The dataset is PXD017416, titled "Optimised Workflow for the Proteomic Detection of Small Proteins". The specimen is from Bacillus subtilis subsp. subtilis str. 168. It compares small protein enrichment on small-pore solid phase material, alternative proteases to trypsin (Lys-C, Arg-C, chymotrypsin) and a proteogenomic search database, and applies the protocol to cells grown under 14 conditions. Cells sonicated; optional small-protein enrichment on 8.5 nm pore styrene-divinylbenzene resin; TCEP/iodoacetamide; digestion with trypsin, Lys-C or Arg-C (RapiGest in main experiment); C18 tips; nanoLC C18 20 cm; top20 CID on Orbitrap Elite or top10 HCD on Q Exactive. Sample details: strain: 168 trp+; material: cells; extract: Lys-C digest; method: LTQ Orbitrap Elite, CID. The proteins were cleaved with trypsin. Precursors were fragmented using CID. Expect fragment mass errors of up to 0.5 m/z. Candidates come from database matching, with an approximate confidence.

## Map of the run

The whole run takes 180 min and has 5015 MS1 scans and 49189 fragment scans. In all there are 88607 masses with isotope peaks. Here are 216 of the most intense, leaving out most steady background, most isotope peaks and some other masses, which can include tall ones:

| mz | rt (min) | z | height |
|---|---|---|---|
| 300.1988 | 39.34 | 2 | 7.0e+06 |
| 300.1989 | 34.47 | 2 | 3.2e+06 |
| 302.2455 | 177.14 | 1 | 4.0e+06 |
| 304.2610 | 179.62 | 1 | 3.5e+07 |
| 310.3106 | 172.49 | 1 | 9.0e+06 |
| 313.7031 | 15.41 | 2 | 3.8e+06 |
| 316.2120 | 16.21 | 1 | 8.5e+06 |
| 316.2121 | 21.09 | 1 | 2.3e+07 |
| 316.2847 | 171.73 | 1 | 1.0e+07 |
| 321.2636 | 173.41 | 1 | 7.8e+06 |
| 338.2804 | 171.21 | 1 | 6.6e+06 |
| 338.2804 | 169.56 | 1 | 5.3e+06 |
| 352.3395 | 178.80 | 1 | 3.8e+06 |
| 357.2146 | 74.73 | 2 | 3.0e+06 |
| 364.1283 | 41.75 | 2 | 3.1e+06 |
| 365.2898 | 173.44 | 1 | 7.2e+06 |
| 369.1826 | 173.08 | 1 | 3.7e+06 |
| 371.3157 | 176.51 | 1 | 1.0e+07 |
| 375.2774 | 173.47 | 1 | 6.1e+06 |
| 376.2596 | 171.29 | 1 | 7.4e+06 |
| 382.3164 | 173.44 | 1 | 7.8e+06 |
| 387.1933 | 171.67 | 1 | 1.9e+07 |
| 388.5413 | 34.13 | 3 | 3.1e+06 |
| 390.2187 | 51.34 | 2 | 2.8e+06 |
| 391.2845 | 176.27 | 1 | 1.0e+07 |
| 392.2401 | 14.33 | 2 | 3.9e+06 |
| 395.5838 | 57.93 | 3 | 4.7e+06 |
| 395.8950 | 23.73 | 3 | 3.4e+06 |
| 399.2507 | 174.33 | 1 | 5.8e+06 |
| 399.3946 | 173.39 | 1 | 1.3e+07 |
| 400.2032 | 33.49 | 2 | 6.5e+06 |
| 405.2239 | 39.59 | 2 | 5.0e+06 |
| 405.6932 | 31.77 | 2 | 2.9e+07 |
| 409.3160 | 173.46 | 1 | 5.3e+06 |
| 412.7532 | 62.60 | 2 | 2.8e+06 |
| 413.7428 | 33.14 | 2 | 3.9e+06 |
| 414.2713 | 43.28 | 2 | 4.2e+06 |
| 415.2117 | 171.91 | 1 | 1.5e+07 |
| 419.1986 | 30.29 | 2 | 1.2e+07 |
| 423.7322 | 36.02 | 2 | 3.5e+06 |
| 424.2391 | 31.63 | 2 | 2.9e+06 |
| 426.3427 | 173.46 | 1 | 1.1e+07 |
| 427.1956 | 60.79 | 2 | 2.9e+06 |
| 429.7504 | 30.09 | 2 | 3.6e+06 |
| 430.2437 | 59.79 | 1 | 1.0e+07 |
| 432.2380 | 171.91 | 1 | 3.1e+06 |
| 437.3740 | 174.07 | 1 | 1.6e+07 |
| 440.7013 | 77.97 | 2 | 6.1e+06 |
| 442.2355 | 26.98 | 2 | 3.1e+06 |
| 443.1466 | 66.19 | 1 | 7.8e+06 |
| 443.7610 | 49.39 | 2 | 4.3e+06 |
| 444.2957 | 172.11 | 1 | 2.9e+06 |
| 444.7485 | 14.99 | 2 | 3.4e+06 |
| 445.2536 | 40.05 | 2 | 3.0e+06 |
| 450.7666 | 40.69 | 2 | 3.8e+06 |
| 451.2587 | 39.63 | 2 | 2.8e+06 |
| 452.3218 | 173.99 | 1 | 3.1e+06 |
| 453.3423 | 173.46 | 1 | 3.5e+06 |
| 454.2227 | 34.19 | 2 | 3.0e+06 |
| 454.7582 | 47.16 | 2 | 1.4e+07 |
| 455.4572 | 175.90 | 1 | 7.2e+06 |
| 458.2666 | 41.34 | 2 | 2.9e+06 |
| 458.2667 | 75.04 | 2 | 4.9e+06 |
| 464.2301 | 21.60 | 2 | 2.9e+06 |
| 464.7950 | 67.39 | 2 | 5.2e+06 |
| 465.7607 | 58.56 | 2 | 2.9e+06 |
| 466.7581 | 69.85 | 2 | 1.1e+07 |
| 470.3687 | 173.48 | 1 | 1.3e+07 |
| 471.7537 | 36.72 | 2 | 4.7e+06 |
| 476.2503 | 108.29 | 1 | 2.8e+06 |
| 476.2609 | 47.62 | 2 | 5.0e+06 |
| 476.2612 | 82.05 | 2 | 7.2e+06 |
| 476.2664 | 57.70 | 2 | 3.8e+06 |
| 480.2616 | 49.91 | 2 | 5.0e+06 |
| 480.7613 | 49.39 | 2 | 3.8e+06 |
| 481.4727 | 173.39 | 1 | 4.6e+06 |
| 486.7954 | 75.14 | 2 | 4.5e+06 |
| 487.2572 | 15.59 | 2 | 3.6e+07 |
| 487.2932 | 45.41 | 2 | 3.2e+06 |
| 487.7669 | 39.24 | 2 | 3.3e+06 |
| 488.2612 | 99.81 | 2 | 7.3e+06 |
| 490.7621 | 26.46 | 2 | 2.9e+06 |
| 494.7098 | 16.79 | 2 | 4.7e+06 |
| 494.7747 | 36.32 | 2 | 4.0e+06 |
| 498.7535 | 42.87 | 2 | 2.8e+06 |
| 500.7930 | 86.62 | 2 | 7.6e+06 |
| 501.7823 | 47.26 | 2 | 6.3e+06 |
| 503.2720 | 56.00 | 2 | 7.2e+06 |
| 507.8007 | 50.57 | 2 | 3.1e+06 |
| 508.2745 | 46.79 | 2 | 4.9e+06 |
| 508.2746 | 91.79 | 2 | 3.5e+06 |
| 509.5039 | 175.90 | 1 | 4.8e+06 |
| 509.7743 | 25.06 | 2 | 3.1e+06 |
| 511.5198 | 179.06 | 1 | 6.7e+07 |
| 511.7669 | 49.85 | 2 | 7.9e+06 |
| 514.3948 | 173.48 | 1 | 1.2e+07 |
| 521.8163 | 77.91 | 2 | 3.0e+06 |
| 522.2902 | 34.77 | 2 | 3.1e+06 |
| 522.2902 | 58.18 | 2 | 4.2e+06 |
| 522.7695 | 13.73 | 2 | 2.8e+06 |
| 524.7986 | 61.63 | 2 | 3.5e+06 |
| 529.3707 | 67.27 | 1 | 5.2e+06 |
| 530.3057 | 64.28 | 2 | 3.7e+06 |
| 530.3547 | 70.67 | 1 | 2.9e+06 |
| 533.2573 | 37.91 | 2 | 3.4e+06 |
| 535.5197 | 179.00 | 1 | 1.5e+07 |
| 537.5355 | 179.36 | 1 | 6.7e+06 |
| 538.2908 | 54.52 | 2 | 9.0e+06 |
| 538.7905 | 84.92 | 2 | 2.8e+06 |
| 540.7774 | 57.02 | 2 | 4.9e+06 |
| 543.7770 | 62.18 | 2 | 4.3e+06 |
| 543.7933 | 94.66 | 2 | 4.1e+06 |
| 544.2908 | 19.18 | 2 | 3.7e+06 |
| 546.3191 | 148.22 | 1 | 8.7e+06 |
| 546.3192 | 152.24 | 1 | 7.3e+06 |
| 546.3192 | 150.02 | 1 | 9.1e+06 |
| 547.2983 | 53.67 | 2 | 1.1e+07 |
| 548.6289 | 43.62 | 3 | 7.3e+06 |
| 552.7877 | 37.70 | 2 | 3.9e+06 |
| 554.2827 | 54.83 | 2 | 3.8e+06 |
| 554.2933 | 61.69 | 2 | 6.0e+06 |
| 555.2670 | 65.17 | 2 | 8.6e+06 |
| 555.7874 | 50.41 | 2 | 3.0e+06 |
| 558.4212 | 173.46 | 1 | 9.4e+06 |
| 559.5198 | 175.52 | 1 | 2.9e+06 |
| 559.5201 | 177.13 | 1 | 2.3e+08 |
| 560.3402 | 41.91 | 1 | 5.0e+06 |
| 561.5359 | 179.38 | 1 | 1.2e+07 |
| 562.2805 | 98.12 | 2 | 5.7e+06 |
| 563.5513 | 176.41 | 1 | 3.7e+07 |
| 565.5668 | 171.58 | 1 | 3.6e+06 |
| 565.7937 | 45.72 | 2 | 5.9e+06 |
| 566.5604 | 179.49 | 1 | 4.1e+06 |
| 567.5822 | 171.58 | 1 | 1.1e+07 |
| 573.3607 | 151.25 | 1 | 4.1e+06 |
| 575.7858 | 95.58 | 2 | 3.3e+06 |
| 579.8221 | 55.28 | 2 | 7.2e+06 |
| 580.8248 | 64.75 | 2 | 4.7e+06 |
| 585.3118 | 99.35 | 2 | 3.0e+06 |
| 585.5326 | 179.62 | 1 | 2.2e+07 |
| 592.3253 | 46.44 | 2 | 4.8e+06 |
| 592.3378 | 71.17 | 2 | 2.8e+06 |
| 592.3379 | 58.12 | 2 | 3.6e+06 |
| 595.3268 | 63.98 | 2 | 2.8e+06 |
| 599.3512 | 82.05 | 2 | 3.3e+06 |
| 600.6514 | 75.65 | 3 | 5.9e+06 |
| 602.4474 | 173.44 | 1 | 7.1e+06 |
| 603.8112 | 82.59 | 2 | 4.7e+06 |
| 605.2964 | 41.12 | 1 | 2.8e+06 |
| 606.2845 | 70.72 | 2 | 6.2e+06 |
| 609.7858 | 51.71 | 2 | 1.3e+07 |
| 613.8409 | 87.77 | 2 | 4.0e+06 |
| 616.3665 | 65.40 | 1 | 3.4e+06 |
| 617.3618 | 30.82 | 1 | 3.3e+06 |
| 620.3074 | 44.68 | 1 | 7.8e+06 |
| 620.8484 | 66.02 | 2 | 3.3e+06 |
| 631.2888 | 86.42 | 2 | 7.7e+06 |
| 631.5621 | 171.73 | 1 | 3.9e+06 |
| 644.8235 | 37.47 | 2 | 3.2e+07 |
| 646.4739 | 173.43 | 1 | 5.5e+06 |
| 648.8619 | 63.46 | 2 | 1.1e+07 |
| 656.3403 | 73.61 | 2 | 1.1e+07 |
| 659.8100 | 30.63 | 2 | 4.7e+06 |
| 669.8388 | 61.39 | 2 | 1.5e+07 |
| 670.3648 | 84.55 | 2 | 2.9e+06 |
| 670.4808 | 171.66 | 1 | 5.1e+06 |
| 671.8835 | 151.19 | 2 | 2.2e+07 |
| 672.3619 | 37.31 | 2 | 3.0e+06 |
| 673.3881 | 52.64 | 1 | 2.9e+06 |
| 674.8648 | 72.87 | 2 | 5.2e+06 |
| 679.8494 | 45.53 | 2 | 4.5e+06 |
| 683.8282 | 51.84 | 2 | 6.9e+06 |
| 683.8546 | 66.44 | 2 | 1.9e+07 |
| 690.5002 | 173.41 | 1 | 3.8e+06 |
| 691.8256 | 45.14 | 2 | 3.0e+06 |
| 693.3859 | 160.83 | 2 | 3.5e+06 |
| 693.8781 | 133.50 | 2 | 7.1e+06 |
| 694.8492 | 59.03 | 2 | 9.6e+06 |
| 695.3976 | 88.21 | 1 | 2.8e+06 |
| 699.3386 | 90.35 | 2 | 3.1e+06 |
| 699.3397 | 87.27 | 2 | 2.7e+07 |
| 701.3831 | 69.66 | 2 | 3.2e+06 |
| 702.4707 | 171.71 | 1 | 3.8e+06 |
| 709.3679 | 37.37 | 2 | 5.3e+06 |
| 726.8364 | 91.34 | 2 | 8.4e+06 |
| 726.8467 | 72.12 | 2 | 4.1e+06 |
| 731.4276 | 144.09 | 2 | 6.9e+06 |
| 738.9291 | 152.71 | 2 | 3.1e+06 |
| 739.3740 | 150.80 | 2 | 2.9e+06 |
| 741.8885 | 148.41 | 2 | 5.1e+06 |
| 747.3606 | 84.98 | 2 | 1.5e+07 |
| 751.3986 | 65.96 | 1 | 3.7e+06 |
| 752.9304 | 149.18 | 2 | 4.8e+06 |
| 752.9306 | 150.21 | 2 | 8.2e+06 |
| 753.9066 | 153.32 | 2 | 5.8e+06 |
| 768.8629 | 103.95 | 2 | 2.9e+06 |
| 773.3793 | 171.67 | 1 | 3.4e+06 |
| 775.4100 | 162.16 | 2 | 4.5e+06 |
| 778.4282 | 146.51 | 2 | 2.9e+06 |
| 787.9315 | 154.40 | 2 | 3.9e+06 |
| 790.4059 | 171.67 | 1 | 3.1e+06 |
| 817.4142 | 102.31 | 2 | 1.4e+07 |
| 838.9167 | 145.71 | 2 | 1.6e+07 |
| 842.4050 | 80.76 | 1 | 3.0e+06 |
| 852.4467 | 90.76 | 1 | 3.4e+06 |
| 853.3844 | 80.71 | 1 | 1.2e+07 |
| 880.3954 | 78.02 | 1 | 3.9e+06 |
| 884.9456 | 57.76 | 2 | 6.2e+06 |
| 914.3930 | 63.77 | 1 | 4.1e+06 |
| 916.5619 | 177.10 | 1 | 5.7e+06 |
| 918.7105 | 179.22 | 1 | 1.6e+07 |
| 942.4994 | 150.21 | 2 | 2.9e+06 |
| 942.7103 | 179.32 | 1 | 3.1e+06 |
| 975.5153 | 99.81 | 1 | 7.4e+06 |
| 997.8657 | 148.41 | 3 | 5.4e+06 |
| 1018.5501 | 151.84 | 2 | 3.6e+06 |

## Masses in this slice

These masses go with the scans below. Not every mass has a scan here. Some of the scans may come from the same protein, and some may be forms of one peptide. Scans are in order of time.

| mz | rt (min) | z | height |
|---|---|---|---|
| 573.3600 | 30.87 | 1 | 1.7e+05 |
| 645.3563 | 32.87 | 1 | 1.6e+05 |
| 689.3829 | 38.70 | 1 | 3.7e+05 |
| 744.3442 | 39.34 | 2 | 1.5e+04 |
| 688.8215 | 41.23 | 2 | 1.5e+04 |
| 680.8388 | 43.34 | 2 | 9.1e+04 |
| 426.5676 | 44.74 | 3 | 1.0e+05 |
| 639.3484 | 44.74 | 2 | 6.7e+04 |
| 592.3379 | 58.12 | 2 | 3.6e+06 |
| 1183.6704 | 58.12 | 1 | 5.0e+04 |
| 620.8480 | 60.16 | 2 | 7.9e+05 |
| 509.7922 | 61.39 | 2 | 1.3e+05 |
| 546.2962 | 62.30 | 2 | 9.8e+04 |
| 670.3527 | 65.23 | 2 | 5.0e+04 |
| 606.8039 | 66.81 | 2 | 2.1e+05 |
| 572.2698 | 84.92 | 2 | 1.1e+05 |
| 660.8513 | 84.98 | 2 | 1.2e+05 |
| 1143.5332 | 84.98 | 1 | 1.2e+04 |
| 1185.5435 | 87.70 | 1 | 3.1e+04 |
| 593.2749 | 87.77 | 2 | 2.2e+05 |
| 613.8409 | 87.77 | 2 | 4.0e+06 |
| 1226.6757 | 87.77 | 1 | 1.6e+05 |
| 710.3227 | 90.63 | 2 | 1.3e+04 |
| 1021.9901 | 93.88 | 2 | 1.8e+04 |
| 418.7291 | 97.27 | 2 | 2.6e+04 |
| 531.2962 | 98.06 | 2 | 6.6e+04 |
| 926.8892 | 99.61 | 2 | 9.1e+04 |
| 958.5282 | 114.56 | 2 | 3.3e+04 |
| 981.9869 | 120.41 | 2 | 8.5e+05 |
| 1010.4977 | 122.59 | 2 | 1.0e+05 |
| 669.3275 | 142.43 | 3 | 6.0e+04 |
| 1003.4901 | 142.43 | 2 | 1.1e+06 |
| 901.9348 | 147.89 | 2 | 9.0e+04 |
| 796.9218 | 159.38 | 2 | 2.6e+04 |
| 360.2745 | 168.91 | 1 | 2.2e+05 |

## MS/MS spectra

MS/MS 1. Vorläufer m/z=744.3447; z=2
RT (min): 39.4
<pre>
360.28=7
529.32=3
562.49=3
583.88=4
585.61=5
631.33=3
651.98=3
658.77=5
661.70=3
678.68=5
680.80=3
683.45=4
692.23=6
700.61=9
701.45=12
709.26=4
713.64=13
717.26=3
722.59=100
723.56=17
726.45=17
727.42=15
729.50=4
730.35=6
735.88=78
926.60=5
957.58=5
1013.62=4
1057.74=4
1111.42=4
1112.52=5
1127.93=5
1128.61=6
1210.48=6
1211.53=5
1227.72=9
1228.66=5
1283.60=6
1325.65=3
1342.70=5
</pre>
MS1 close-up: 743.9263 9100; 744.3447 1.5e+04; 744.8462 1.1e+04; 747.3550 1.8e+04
First choice: [Carbamyl]-TTERMTYSDVNK
Confidence in the match: 35%
Source protein: Ribonuclease R (rnr, O32231), if the peptide is right
Peak identities: 360.28 y3, 562.49 y5, 926.60 b7, 957.58 y8, 1013.62 b8, 1111.42 b9-NH3, 1128.61 b9, 1210.48 b10-NH3, 1211.53 b10-NH3 isotope, 1227.72 b10, 1228.66 b10 isotope, 1325.65 y11-H2O

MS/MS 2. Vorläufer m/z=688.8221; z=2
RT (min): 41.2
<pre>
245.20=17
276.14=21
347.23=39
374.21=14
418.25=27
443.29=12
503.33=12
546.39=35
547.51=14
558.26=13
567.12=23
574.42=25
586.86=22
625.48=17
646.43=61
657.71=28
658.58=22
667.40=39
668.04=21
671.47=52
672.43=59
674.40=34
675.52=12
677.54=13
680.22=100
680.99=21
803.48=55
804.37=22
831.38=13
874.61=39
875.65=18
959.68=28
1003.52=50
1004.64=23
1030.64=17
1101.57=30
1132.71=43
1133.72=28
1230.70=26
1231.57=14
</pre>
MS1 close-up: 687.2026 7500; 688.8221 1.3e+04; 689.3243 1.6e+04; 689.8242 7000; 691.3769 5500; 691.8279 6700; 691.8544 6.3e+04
First choice: MLEEAEQQAAEK
Confidence in the match: 99%
Source protein: Putative endonuclease MutS2 (mutSB, P94545)
Peak identities: 245.20 b2, 276.14 y2, 347.23 y3, 374.21 b3, 418.25 y4, 503.33 b4, 546.39 y5, 547.51 y5 isotope, 567.12 y10++, 574.42 b5, 674.40 y6, 675.52 y6 isotope, 680.22 precursor-H2O++, 803.48 y7, 804.37 y7 isotope, 831.38 b7, 874.61 y8, 875.65 y8 isotope, 959.68 b8, 1003.52 y9, 1004.64 y9 isotope, 1030.64 b9, 1101.57 b10, 1132.71 y10, 1133.72 y10 isotope, 1230.70 b11, 1231.57 b11 isotope

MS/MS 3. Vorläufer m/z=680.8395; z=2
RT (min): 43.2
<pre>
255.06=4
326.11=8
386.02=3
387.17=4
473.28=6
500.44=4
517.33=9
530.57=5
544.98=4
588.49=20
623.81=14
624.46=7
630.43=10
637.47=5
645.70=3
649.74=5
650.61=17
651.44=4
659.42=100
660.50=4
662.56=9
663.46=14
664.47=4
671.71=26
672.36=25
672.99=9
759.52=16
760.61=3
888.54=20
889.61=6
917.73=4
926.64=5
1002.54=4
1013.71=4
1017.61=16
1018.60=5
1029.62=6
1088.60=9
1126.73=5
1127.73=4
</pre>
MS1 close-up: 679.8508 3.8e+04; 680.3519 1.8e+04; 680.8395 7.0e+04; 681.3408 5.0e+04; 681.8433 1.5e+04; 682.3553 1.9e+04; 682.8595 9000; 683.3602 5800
First choice: [Carbamyl]-AASAEEELNAGKK
Confidence in the match: 85%
Source protein: Ribosomal RNA small subunit methyltransferase G (rsmG, P25813)
Peak identities: 255.06 b3-H2O, 326.11 b4-H2O, 473.28 b5, 517.33 y5, 544.98 y10++, 588.49 y11++, 623.81 y12++, 630.43 y6, 671.71 precursor-H2O++, 759.52 y7, 760.61 y7 isotope, 888.54 y8, 889.61 y8 isotope, 1017.61 y9, 1018.60 y9 isotope, 1029.62 b10, 1088.60 y10

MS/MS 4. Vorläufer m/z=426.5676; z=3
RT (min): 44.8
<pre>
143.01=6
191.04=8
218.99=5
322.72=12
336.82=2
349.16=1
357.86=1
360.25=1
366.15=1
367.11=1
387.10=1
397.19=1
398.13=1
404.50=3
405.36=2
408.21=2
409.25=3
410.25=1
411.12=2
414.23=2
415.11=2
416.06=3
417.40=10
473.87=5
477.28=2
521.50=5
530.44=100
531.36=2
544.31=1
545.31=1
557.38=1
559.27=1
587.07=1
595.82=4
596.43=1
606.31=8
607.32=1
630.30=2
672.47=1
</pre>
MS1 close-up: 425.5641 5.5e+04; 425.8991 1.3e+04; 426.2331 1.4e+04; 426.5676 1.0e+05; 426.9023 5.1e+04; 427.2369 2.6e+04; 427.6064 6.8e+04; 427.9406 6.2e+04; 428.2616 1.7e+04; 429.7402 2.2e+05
First choice: SMLRAIEQTTK
Confidence in the match: 99%
Source protein: DEAD-box ATP-dependent RNA helicase CshA (cshA, P96614)
Peak identities: 191.04 a2, 218.99 b2, 473.87 y8++, 521.50 y9-H2O++, 530.44 y9++, 595.82 y10++, 606.31 y5, 607.32 y5 isotope

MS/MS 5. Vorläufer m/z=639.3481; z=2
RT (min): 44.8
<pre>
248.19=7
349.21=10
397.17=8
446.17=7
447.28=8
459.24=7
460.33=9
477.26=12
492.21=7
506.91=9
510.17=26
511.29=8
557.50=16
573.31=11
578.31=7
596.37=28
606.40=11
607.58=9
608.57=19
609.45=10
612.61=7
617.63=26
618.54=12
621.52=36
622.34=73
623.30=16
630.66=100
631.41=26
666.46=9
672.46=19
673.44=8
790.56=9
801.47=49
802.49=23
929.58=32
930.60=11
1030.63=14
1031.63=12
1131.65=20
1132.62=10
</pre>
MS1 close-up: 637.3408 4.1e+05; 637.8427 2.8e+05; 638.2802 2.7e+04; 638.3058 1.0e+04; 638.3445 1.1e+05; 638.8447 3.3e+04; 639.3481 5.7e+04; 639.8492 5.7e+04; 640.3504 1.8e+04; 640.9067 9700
First choice: SMLRAIEQTTK
Confidence in the match: 99%
Source protein: DEAD-box ATP-dependent RNA helicase CshA (cshA, P96614)
Peak identities: 248.19 y2, 349.21 y3, 459.24 y4-H2O, 460.33 a4 or y4-NH3, 477.26 y4, 606.40 y5, 630.66 precursor-H2O++, 672.46 b6, 673.44 b6 isotope, 790.56 y7, 801.47 b7, 802.49 b7 isotope, 929.58 b8, 930.60 b8 isotope, 1030.63 b9, 1131.65 b10, 1132.62 b10 isotope

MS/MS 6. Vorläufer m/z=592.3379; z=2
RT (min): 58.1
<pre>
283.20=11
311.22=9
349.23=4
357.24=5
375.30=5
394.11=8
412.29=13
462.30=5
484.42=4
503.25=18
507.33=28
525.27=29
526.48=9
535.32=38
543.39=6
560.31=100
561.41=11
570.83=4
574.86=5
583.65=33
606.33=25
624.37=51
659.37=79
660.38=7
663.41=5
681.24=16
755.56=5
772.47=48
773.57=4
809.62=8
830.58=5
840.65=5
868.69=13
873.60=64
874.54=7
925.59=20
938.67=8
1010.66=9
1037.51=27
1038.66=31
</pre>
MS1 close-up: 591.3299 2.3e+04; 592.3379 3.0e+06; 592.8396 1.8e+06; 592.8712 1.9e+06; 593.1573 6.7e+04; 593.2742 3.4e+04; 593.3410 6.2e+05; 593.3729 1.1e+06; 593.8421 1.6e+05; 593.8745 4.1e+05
First choice: GGPVTLVGQEVK
Confidence in the match: 99%
Source protein: Thiol peroxidase (tpx, P80864)
Peak identities: 283.20 a4, 311.22 b4, 357.24 y3-H2O, 375.30 y3, 394.11 b5-H2O, 412.29 b5, 503.25 y4, 507.33 b6-H2O, 525.27 b6, 535.32 y10++, 543.39 y5-NH3, 560.31 y5, 561.41 y5 isotope, 583.65 precursor-H2O++, 606.33 b7-H2O, 624.37 b7, 659.37 y6, 660.38 y6 isotope, 663.41 b8-H2O, 755.56 y7-NH3, 772.47 y7, 773.57 y7 isotope, 873.60 y8, 874.54 y8 isotope, 938.67 b10, 1037.51 b11

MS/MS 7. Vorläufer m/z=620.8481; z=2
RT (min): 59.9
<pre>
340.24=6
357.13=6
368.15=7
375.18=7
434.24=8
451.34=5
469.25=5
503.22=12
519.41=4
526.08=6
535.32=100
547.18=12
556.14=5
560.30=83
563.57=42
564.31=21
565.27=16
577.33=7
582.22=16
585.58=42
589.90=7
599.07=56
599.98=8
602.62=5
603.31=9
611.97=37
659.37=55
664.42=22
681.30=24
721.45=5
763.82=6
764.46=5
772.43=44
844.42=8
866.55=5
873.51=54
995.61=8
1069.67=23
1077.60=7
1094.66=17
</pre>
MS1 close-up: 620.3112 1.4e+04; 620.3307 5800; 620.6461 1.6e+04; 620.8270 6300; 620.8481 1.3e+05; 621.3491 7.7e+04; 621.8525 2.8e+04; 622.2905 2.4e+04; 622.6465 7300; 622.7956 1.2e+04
Against scan 6, this peptide measures about 57.02 Da heavier. The peaks in common include that scan's y3, y4, y5, y6, y7, y8 and y10++. Shifted by that mass: that scan's b4 to 368.15, b5 to 469.25, b6 to 582.22, b7 to 681.30, b10 to 995.61.
First choice: [Carbamidomethyl]-GGPVTLVGQEVK
Confidence in the match: 75%
Source protein: Thiol peroxidase (tpx, P80864), if the peptide is right
Peak identities: 340.24 a4, 357.13 y3-H2O, 368.15 b4, 375.18 y3, 451.34 b5-H2O, 469.25 b5, 503.22 y4, 535.32 y10++, 560.30 y5, 564.31 b6-H2O, 582.22 b6, 611.97 precursor-H2O++, 659.37 y6, 681.30 b7, 772.43 y7, 866.55 b9, 873.51 y8, 995.61 b10, 1069.67 y10, 1077.60 b11-NH3, 1094.66 b11

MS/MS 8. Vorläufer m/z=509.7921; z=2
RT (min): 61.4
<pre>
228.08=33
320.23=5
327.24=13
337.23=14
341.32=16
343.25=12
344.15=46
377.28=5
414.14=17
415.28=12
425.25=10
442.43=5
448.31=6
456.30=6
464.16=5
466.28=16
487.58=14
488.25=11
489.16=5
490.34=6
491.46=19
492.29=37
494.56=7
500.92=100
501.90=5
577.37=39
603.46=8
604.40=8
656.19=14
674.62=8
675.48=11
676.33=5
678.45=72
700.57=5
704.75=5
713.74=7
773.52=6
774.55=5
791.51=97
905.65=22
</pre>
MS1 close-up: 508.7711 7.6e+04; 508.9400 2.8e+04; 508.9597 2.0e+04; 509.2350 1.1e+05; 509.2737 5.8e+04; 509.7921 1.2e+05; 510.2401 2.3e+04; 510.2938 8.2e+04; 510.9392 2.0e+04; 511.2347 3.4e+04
First choice: INLTSITEK
Confidence in the match: 99%
Source protein: Ribosomal RNA small subunit methyltransferase G (rsmG, P25813)
Peak identities: 228.08 b2, 341.32 b3, 377.28 y3, 425.25 b4-NH3, 442.43 b4, 490.34 y4, 500.92 precursor-H2O++, 577.37 y5, 678.45 y6, 773.52 y7-H2O, 791.51 y7, 905.65 y8

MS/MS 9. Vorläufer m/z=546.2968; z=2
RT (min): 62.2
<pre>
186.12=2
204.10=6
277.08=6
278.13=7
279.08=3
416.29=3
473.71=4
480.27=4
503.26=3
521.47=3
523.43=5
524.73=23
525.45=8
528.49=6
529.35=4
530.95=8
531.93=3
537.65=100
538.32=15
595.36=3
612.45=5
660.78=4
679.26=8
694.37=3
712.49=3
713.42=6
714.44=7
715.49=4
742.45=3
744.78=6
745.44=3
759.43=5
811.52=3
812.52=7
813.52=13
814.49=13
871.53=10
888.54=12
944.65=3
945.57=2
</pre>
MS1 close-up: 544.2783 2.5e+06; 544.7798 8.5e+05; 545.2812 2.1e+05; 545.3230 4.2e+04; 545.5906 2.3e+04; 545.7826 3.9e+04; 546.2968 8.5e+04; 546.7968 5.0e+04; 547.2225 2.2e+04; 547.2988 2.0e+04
First choice: [Carbamyl]-RGEILFEGK
Confidence in the match: 70%
Source protein: Oligopeptide transport ATP-binding protein OppD (oppD, P24136), if the peptide is right
Peak identities: 186.12 y2-H2O, 204.10 y2, 480.27 y4, 537.65 precursor-H2O++, 595.36 b5-NH3, 612.45 b5, 742.45 b6-NH3, 759.43 b6, 871.53 b7-NH3, 888.54 b7

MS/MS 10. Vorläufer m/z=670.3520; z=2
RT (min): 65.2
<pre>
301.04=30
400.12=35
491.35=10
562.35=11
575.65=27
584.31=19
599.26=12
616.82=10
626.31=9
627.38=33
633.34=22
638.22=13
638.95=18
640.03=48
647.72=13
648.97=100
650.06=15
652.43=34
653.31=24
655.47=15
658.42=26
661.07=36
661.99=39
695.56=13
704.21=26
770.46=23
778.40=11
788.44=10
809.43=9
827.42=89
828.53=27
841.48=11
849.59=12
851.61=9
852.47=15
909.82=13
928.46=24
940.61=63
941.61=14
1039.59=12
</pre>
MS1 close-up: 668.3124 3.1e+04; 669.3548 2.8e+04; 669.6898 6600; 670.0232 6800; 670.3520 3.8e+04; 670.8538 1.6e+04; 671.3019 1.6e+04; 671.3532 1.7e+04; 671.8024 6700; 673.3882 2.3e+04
First choice: [Carbamyl]-EQVIGHAASSLGK
Confidence in the match: 85%
Source protein: Putative endonuclease MutS2 (mutSB, P94545)
Peak identities: 301.04 b2, 400.12 b3, 491.35 y5, 562.35 y6, 584.31 y12++, 633.34 y7, 661.07 precursor-H2O++, 770.46 y8, 778.40 b7, 809.43 y9-H2O, 827.42 y9, 828.53 y9 isotope, 940.61 y10, 941.61 y10 isotope, 1039.59 y11

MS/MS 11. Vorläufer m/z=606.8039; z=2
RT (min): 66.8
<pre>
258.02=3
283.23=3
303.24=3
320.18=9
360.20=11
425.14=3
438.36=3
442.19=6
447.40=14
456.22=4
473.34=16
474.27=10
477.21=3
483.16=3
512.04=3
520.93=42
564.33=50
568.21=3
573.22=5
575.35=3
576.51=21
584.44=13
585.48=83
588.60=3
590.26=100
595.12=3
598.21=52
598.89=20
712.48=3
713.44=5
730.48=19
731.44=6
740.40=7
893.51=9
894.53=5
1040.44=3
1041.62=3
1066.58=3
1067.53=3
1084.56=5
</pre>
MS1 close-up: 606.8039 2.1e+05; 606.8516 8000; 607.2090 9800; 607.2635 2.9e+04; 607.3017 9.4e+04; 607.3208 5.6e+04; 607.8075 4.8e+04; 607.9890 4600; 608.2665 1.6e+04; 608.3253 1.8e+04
First choice: [Carbamyl]-EFYQEIGRK
Confidence in the match: 90%
Source protein: Glucose starvation-inducible protein B (gsiB, P26907)
Peak identities: 303.24 y2, 320.18 b2, 360.20 y3, 447.40 y7++, 473.34 y4, 483.16 b3, 520.93 y8++, 584.44 y5-H2O, 598.21 precursor-H2O++, 712.48 y6-H2O, 713.44 y6-NH3, 730.48 y6, 731.44 y6 isotope, 740.40 b5, 893.51 y7, 894.53 y7 isotope, 1066.58 b8, 1067.53 b8 isotope

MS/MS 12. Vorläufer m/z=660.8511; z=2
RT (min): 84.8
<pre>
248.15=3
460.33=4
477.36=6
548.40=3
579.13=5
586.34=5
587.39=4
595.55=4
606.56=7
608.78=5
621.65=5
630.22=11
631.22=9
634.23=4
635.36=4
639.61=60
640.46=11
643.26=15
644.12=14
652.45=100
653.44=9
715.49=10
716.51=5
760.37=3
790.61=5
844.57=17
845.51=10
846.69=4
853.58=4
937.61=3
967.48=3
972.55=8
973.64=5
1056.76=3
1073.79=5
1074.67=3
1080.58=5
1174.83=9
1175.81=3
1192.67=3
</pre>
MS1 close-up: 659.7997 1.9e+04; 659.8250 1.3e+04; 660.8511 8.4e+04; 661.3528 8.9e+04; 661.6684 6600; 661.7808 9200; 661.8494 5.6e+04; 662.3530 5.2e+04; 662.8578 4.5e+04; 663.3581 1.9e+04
Relative to scan 5, this peptide measures about 43.01 Da heavier. Shared peaks include that scan's y2, y4, y5 and y7. Moved by the same mass: scan 5's b6 to 715.49, b7 to 844.57, b8 to 972.55, b9 to 1073.79, b10 to 1174.83.
First choice: [Carbamyl]-SMLRAIEQTTK
Confidence in the match: 85%
Source protein: DEAD-box ATP-dependent RNA helicase CshA (cshA, P96614)
Peak identities: 248.15 y2, 460.33 y4-NH3, 477.36 y4, 606.56 y5, 715.49 b6, 716.51 b6 isotope, 790.61 y7, 844.57 b7, 845.51 b7 isotope, 972.55 b8, 973.64 b8 isotope, 1056.76 b9-NH3, 1073.79 b9, 1074.67 b9 isotope, 1174.83 b10, 1175.81 b10 isotope

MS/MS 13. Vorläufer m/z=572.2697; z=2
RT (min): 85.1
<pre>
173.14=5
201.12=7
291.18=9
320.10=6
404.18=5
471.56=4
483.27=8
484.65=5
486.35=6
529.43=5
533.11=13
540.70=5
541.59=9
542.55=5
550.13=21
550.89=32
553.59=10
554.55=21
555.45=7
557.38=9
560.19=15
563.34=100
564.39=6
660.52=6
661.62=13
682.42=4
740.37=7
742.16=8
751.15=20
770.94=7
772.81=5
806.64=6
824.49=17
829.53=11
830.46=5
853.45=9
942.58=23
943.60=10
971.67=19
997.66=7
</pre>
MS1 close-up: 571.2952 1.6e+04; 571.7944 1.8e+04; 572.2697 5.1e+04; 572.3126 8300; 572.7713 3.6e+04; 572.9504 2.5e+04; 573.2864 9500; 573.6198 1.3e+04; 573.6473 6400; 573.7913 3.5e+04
First choice: [Carbamyl]-EFYQEIGSK
Confidence in the match: 85%
Source protein: Glucose starvation-inducible protein B (gsiB, P26907)
Peak identities: 173.14 b1, 291.18 y3, 320.10 b2, 483.27 b3, 486.35 y8++, 533.11 y5, 563.34 precursor-H2O++, 661.62 y6, 740.37 b5, 806.64 y7-H2O, 824.49 y7, 853.45 b6, 971.67 y8, 997.66 b8

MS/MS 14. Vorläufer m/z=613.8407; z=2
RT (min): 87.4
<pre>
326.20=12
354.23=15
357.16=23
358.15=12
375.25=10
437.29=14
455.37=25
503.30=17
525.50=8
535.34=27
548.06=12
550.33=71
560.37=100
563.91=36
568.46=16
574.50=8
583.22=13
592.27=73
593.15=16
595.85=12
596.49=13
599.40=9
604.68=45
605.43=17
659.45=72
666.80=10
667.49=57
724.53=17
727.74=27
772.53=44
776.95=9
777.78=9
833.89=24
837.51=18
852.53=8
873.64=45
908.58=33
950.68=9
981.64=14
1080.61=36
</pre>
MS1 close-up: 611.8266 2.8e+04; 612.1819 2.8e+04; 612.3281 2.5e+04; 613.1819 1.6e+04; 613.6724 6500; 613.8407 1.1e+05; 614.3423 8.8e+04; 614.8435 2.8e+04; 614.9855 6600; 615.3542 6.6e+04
Relative to scan 6, this peptide measures about 43.01 Da heavier. Recurring here: that scan's y3, y4, y5, y6, y7, y8 and y10++. Shifted by that mass: scan 6's b4 to 354.23, b5 to 455.37, b6 to 568.46, b7 to 667.49, b10 to 981.64.
First choice: [Carbamyl]-GGPVTLVGQEVK
Confidence in the match: 90%
Source protein: Thiol peroxidase (tpx, P80864)
Peak identities: 326.20 a4, 354.23 b4, 375.25 y3, 437.29 b5-H2O, 455.37 b5, 503.30 y4, 535.34 y10++, 550.33 b6-H2O, 560.37 y5, 563.91 y11++, 568.46 b6, 604.68 precursor-H2O++, 659.45 y6, 667.49 b7, 724.53 b8, 772.53 y7, 852.53 b9, 873.64 y8, 981.64 b10, 1080.61 b11

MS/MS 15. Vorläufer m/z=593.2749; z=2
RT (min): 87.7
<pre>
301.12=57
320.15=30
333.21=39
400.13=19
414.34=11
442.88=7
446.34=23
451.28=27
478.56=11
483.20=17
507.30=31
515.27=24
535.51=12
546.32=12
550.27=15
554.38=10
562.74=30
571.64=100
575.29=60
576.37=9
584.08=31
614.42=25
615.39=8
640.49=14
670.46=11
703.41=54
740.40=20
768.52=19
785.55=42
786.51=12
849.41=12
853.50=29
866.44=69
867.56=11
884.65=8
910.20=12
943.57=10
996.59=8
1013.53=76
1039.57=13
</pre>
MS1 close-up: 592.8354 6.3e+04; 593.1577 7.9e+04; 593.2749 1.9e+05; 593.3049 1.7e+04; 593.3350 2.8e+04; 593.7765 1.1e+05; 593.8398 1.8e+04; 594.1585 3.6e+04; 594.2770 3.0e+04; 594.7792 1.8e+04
First choice: [Carbamyl]-EFYQEIGEK
Confidence in the match: 90%
Source protein: Glucose starvation-inducible protein B (gsiB, P26907)
Peak identities: 320.15 b2, 333.21 y3, 446.34 y4, 483.20 b3, 507.30 y8++, 575.29 y5, 576.37 y5 isotope, 584.08 precursor-H2O++, 703.41 y6, 740.40 b5, 849.41 y7-NH3, 853.50 b6, 866.44 y7, 867.56 y7 isotope, 996.59 y8-NH3, 1013.53 y8, 1039.57 b8

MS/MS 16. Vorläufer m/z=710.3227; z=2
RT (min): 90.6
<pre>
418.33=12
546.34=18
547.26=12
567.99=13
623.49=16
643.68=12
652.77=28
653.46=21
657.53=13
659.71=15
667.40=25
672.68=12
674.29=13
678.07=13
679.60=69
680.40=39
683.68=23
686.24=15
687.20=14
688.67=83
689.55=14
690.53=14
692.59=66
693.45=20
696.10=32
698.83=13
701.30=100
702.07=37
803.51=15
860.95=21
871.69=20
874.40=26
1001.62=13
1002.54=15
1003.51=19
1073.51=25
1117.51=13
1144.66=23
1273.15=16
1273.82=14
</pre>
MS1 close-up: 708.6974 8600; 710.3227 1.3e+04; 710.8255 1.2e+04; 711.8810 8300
Compared with scan 2, the neutral mass is about 43.00 Da heavier. The peaks in common include that scan's y4, y6, y7 and y9. Moved by the same mass: scan 2's b8 to 1002.54, b9 to 1073.51, b10 to 1144.66.
First choice: [Carbamyl]-MLEEAEQQAAEK
Confidence in the match: 85%
Source protein: Putative endonuclease MutS2 (mutSB, P94545)
Peak identities: 418.33 y4, 546.34 y5 or b4, 623.49 y11++, 674.29 y6, 701.30 precursor-H2O++, 803.51 y7, 874.40 y8 or b7, 1002.54 b8, 1003.51 y9, 1073.51 b9, 1144.66 b10

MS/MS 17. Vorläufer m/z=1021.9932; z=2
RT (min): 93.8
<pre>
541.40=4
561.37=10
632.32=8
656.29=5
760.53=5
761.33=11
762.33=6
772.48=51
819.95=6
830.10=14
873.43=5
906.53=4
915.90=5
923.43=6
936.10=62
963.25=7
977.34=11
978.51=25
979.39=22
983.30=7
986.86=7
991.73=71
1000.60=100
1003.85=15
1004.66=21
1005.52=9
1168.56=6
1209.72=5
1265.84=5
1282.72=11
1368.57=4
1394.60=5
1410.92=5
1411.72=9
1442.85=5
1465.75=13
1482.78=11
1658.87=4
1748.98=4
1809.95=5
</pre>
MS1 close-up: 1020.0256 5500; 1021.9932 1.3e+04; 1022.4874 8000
First choice: [Carbamyl]-EPDDTPVRLTDEAPMVSK
Confidence in the match: 85%
Source protein: DEAD-box ATP-dependent RNA helicase CshA (cshA, P96614)
Peak identities: 561.37 y5, 632.32 y6, 761.33 y7, 762.33 y7 isotope, 772.48 y14++, 830.10 y15++, 936.10 y17++, 977.34 y9, 1282.72 b11, 1394.60 b12-NH3, 1411.72 b12, 1442.85 y13, 1465.75 b13-NH3, 1482.78 b13, 1658.87 y15, 1809.95 b16

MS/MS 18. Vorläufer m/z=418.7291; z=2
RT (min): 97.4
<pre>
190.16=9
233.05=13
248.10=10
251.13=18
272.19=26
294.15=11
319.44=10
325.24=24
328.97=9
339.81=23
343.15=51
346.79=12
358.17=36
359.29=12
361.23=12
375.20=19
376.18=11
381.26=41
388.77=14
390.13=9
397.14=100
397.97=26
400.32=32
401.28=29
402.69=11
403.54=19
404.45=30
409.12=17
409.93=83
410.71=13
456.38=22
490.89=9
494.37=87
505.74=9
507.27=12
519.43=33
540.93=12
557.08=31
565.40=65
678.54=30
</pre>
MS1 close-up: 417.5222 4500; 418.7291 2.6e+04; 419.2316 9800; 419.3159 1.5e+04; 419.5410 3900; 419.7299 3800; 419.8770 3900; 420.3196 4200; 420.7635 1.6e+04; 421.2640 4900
First choice: [Carbamyl]-DLAISFK
Confidence in the match: 80%
Source protein: Oligopeptide transport ATP-binding protein OppD (oppD, P24136), if the peptide is right
Peak identities: 272.19 b2, 294.15 y2, 325.24 b3-H2O, 339.81 y6++, 343.15 b3, 381.26 y3, 409.93 precursor-H2O++, 456.38 b4, 494.37 y4, 565.40 y5, 678.54 y6

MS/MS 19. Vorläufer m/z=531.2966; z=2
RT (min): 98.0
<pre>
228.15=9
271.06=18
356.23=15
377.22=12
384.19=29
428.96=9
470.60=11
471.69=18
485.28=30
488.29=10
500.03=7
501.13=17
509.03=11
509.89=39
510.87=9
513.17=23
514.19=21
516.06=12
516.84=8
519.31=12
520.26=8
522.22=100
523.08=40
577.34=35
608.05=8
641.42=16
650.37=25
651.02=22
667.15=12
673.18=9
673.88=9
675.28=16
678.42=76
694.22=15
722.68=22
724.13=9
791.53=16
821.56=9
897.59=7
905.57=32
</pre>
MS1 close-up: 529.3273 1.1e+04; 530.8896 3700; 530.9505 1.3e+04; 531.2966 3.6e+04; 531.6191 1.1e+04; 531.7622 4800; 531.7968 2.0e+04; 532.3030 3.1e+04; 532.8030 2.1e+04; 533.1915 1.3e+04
Compared with scan 8, this peptide measures about 43.01 Da heavier. Shared peaks include that scan's y3, y5, y6, y7 and y8. Shifted by that mass: scan 8's b2 to 271.06, b3 to 384.19, b4 to 485.28.
First choice: [Carbamyl]-INLTSITEK
Confidence in the match: 85%
Source protein: Ribosomal RNA small subunit methyltransferase G (rsmG, P25813)
Peak identities: 271.06 b2, 356.23 a3, 377.22 y3, 384.19 b3, 485.28 b4, 522.22 precursor-H2O++, 577.34 y5, 678.42 y6, 791.53 y7, 897.59 b8-H2O, 905.57 y8

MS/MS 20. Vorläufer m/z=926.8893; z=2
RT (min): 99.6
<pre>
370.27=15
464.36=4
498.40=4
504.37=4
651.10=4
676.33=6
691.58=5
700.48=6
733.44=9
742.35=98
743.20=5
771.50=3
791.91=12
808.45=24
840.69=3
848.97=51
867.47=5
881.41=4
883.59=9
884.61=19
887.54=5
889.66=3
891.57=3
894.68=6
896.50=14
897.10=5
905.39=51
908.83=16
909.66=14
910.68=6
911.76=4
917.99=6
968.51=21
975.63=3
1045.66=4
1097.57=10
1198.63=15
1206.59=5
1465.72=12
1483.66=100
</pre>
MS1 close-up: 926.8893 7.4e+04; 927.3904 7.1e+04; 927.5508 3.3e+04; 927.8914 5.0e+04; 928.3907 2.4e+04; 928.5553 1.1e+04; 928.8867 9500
First choice: [Carbamyl]-LNVPGMTEC[Carbamidomethyl]PSC[Carbamidomethyl]GEMK
Confidence in the match: 85%
Source protein: Large ribosomal subunit protein bL32 (rpmF, O34687)
Peak identities: 370.27 b3, 464.36 y4, 733.44 y13-H2O++, 742.35 y13++, 791.91 y14++, 808.45 y7, 848.97 y15++, 867.47 b8-H2O, 917.99 precursor-H2O++, 968.51 y8, 1045.66 b9, 1097.57 y9, 1198.63 y10, 1465.72 y13-H2O, 1483.66 y13

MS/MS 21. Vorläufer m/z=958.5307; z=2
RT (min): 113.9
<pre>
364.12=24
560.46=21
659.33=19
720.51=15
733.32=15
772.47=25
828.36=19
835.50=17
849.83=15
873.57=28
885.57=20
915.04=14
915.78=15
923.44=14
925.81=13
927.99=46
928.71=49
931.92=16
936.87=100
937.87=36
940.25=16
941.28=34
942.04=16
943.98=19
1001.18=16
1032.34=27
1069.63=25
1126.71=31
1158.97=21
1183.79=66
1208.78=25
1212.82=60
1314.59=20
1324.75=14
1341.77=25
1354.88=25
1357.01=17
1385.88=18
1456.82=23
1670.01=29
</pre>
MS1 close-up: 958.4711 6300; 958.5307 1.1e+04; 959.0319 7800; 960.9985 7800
Compared with scan 14, the neutral mass is about 689.38 Da heavier. Shared peaks include scan 14's y5, y6 and y8. Shifted by that mass: scan 14's b7 to 1357.01 (b13 here).
First choice: AEITFK[Carbamyl]GGPVTLVGQEVK
Confidence in the match: 80%
Other contenders: [Carbamyl]-AEITFKGGPVTLVGQEVK [10%]
Source protein: Thiol peroxidase (tpx, P80864)
Peak identities (best match): 560.46 y5, 659.33 y6, 733.32 b6, 772.47 y7 or b7-H2O, 873.57 y8, 885.57 b17++, 923.44 y17++, 1069.63 y10, 1126.71 y11, 1183.79 y12, 1354.88 y13, 1357.01 b13, 1385.88 a14

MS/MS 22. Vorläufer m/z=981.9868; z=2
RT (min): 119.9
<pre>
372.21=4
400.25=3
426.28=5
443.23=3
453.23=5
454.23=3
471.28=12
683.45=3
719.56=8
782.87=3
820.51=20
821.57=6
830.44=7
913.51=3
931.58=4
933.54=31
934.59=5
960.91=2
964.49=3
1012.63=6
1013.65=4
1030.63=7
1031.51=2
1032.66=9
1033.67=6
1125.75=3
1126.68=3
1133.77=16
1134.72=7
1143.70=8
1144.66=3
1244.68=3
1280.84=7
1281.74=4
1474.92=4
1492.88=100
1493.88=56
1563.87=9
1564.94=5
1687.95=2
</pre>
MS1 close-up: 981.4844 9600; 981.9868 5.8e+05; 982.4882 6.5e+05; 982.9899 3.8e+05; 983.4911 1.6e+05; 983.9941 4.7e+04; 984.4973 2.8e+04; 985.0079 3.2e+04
First choice: VGDQAPDFTVLTNSLEEK
Confidence in the match: 99%
Source protein: Thiol peroxidase (tpx, P80864)
Peak identities: 372.21 a4, 400.25 b4, 443.23 a5, 453.23 b5-H2O, 471.28 b5, 683.45 b7, 719.56 y6, 820.51 y7, 821.57 y7 isotope, 830.44 b8, 913.51 b9-H2O, 931.58 b9, 933.54 y8, 934.59 y8 isotope, 1012.63 b10-H2O, 1030.63 b10, 1031.51 b10 isotope, 1032.66 y9, 1033.67 y9 isotope, 1125.75 b11-H2O, 1133.77 y10, 1134.72 y10 isotope, 1143.70 b11, 1144.66 b11 isotope, 1244.68 b12, 1280.84 y11, 1281.74 y11 isotope, 1474.92 y13-H2O, 1492.88 y13, 1493.88 y13 isotope, 1563.87 y14, 1564.94 y14 isotope, 1687.95 b16

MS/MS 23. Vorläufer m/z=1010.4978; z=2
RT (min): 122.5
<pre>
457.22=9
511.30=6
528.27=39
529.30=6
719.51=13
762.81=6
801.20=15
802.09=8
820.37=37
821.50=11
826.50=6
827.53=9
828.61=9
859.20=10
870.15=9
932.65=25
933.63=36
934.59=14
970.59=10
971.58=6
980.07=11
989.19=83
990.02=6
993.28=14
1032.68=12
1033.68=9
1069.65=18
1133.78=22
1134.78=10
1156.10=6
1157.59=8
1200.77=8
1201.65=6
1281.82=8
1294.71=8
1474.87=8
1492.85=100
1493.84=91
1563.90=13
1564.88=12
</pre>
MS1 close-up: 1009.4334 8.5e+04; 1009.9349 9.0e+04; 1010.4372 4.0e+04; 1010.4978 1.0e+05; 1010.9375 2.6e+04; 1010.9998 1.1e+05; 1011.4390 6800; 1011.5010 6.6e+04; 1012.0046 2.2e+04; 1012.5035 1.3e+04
First choice: [Carbamidomethyl]-VGDQAPDFTVLTNSLEEK
Confidence in the match: 30%
Source protein: Thiol peroxidase (tpx, P80864), if the peptide is right
Peak identities: 457.22 b4, 511.30 b5-NH3, 528.27 b5, 529.30 b5 isotope, 719.51 y6, 820.37 y7, 821.50 y7 isotope, 932.65 y17++, 933.63 y8, 934.59 y8 isotope, 970.59 b9-H2O, 1032.68 y9, 1033.68 y9 isotope, 1069.65 b10-H2O, 1133.78 y10, 1134.78 y10 isotope, 1200.77 b11, 1201.65 b11 isotope, 1474.87 y13-H2O or a14, 1492.85 y13, 1493.84 y13 isotope, 1563.90 y14, 1564.88 y14 isotope

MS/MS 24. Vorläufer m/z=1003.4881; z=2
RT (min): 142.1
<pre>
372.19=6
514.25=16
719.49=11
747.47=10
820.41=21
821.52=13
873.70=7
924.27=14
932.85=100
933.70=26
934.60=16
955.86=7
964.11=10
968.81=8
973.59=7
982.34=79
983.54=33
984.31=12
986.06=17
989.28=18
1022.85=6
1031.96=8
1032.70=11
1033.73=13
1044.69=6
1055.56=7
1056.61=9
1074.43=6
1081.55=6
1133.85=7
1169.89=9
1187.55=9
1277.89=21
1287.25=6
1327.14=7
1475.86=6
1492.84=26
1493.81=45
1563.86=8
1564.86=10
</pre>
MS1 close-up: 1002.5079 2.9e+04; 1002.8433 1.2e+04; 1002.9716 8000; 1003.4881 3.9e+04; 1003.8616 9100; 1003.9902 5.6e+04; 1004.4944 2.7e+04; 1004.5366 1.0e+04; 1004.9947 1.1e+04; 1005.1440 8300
First choice: [Carbamyl]-VGDQAPDFTVLTNSLEEK
Confidence in the match: 35%
Source protein: Thiol peroxidase (tpx, P80864), if the peptide is right
Peak identities: 514.25 b5, 719.49 y6, 820.41 y7, 821.52 y7 isotope, 873.70 b8, 932.85 y17++, 1032.70 y9, 1055.56 b10-H2O, 1056.61 b10-NH3, 1133.85 y10, 1475.86 y13-NH3, 1492.84 y13, 1563.86 y14

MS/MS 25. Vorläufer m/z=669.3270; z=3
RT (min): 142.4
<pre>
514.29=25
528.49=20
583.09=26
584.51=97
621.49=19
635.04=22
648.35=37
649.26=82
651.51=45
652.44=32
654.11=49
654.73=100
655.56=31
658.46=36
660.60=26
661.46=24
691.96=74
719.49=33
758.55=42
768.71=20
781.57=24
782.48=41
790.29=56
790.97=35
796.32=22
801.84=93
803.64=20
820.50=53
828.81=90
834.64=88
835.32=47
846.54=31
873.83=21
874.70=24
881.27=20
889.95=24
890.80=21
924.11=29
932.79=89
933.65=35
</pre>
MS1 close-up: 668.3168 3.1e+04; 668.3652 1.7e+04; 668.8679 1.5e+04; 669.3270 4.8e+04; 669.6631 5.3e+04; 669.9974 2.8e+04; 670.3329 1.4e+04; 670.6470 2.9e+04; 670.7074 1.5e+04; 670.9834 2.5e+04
First choice: [Carbamyl]-VGDQAPDFTVLTNSLEEK
Confidence in the match: 35%
Source protein: Thiol peroxidase (tpx, P80864), if the peptide is right
Peak identities: 514.29 b5, 528.49 b10-H2O++, 719.49 y6, 782.48 y14++, 801.84 b15++, 820.50 y7, 846.54 y15++, 932.79 y17++

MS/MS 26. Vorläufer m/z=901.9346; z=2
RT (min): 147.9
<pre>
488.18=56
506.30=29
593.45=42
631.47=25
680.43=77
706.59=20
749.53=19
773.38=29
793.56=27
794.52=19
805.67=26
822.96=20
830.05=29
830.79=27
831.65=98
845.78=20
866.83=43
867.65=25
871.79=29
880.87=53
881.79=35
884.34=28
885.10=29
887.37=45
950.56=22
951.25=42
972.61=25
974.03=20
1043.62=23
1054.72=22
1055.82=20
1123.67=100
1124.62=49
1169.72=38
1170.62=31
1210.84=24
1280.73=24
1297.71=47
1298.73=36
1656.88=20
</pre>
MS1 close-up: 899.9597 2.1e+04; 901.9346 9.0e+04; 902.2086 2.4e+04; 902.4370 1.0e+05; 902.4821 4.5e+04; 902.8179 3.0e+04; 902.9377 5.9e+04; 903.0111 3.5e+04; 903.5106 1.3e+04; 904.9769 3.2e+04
First choice: [Carbamyl]-TITFQDFNLSSDLMK
Confidence in the match: 85%
Source protein: DEAD-box ATP-dependent RNA helicase CshA (cshA, P96614)
Peak identities: 506.30 y4 or b4, 593.45 y5, 680.43 y6, 749.53 b6, 773.38 y13++, 793.56 y7, 830.05 y14++, 1054.72 y9, 1123.67 b9, 1124.62 b9 isotope, 1169.72 y10, 1170.62 y10 isotope, 1210.84 b10, 1280.73 b11-NH3 or y11-NH3, 1297.71 y11, 1298.73 y11 isotope, 1656.88 b14

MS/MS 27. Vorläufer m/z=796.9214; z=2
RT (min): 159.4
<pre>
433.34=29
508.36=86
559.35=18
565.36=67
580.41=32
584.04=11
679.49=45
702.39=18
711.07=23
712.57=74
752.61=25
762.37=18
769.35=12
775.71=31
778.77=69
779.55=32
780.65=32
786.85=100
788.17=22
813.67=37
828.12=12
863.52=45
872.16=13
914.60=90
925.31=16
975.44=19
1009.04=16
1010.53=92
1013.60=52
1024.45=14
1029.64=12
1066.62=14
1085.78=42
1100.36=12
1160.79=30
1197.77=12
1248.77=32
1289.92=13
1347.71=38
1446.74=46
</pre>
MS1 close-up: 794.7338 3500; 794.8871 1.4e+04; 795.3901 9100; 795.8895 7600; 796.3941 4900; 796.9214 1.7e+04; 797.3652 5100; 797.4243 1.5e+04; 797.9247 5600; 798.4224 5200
First choice: [Carbamyl]-FLEFVTTFGYVVK
Confidence in the match: 90%
Source protein: Ribonuclease R (rnr, O32231)
Peak identities: 433.34 b3, 508.36 y4, 565.36 y5, 580.41 b4, 679.49 b5, 712.57 y6, 752.61 a6, 762.37 b6-H2O, 780.65 b6, 788.17 precursor-H2O++, 813.67 y7, 863.52 b7-H2O, 914.60 y8, 1010.53 b8-H2O, 1013.60 y9, 1085.78 b9, 1160.79 y10, 1248.77 b10, 1289.92 y11, 1347.71 b11, 1446.74 b12

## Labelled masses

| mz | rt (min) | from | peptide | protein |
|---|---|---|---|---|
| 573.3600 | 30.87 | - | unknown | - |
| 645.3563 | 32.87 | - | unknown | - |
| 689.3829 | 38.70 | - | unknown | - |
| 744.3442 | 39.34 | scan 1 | [Carbamyl]-TTERMTYSDVNK (only a guess) | rnr, if the peptide is right |
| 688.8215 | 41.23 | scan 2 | MLEEAEQQAAEK | mutSB |
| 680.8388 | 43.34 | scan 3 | [Carbamyl]-AASAEEELNAGKK | rsmG |
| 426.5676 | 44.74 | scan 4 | SMLRAIEQTTK | cshA |
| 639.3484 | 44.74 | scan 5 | SMLRAIEQTTK | cshA |
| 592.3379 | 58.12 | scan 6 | GGPVTLVGQEVK | tpx |
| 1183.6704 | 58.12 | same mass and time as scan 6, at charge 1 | GGPVTLVGQEVK | tpx |
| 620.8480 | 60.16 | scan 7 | [Carbamidomethyl]-GGPVTLVGQEVK (uncertain) | tpx, if the peptide is right |
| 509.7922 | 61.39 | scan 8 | INLTSITEK | rsmG |
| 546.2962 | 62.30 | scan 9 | [Carbamyl]-RGEILFEGK (uncertain) | oppD, if the peptide is right |
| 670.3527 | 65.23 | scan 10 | [Carbamyl]-EQVIGHAASSLGK | mutSB |
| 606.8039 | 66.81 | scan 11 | [Carbamyl]-EFYQEIGRK | gsiB |
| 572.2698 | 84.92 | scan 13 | [Carbamyl]-EFYQEIGSK | gsiB |
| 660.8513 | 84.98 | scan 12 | [Carbamyl]-SMLRAIEQTTK | cshA |
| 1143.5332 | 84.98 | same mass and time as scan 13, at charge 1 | [Carbamyl]-EFYQEIGSK | gsiB |
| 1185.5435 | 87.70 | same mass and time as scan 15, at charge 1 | [Carbamyl]-EFYQEIGEK | gsiB |
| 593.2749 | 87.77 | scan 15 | [Carbamyl]-EFYQEIGEK | gsiB |
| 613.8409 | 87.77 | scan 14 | [Carbamyl]-GGPVTLVGQEVK | tpx |
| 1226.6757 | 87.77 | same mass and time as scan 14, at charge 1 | [Carbamyl]-GGPVTLVGQEVK | tpx |
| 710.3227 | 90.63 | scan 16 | [Carbamyl]-MLEEAEQQAAEK | mutSB |
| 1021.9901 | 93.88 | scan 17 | [Carbamyl]-EPDDTPVRLTDEAPMVSK | cshA |
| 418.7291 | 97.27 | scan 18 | [Carbamyl]-DLAISFK (uncertain) | oppD, if the peptide is right |
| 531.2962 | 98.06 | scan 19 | [Carbamyl]-INLTSITEK | rsmG |
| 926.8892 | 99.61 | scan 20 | [Carbamyl]-LNVPGMTEC[Carbamidomethyl]PSC[Carbamidomethyl]GEMK | rpmF |
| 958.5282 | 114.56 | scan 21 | AEITFK[Carbamyl]GGPVTLVGQEVK (site uncertain) | tpx |
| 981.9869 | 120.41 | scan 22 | VGDQAPDFTVLTNSLEEK | tpx |
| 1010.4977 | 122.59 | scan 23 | [Carbamidomethyl]-VGDQAPDFTVLTNSLEEK (only a guess) | tpx, if the peptide is right |
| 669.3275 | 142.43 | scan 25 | [Carbamyl]-VGDQAPDFTVLTNSLEEK (only a guess) | tpx, if the peptide is right |
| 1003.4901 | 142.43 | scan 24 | [Carbamyl]-VGDQAPDFTVLTNSLEEK (only a guess) | tpx, if the peptide is right |
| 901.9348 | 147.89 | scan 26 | [Carbamyl]-TITFQDFNLSSDLMK | cshA |
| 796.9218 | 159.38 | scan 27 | [Carbamyl]-FLEFVTTFGYVVK | rnr |
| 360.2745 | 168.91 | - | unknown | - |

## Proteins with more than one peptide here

- Scans 2, 10 and 16: 2 peptides of Putative endonuclease MutS2 (mutSB, P94545). These scans cover residues 16-28 and 568-579 of its 785 residues.
- Scans 3, 8 and 19: 2 peptides of Ribosomal RNA small subunit methyltransferase G (rsmG, P25813). These scans cover residues 39-47 and 174-186 of its 239 residues.
- Scans 4, 5, 12, 17 and 26: 3 peptides of DEAD-box ATP-dependent RNA helicase CshA (cshA, P96614). These scans cover residues 2-16, 351-361 and 426-443 of its 494 residues.
- Scans 6, 14, 21 and 22: 3 peptides of Thiol peroxidase (tpx, P80864). These scans cover residues 2-37 of its 167 residues. Scans 7, 23, 24 and 25 may belong here too.
- Scans 11, 13 and 15: 3 peptides of Glucose starvation-inducible protein B (gsiB, P26907). These scans cover residues 47-55, 87-95 and 107-115 of its 123 residues.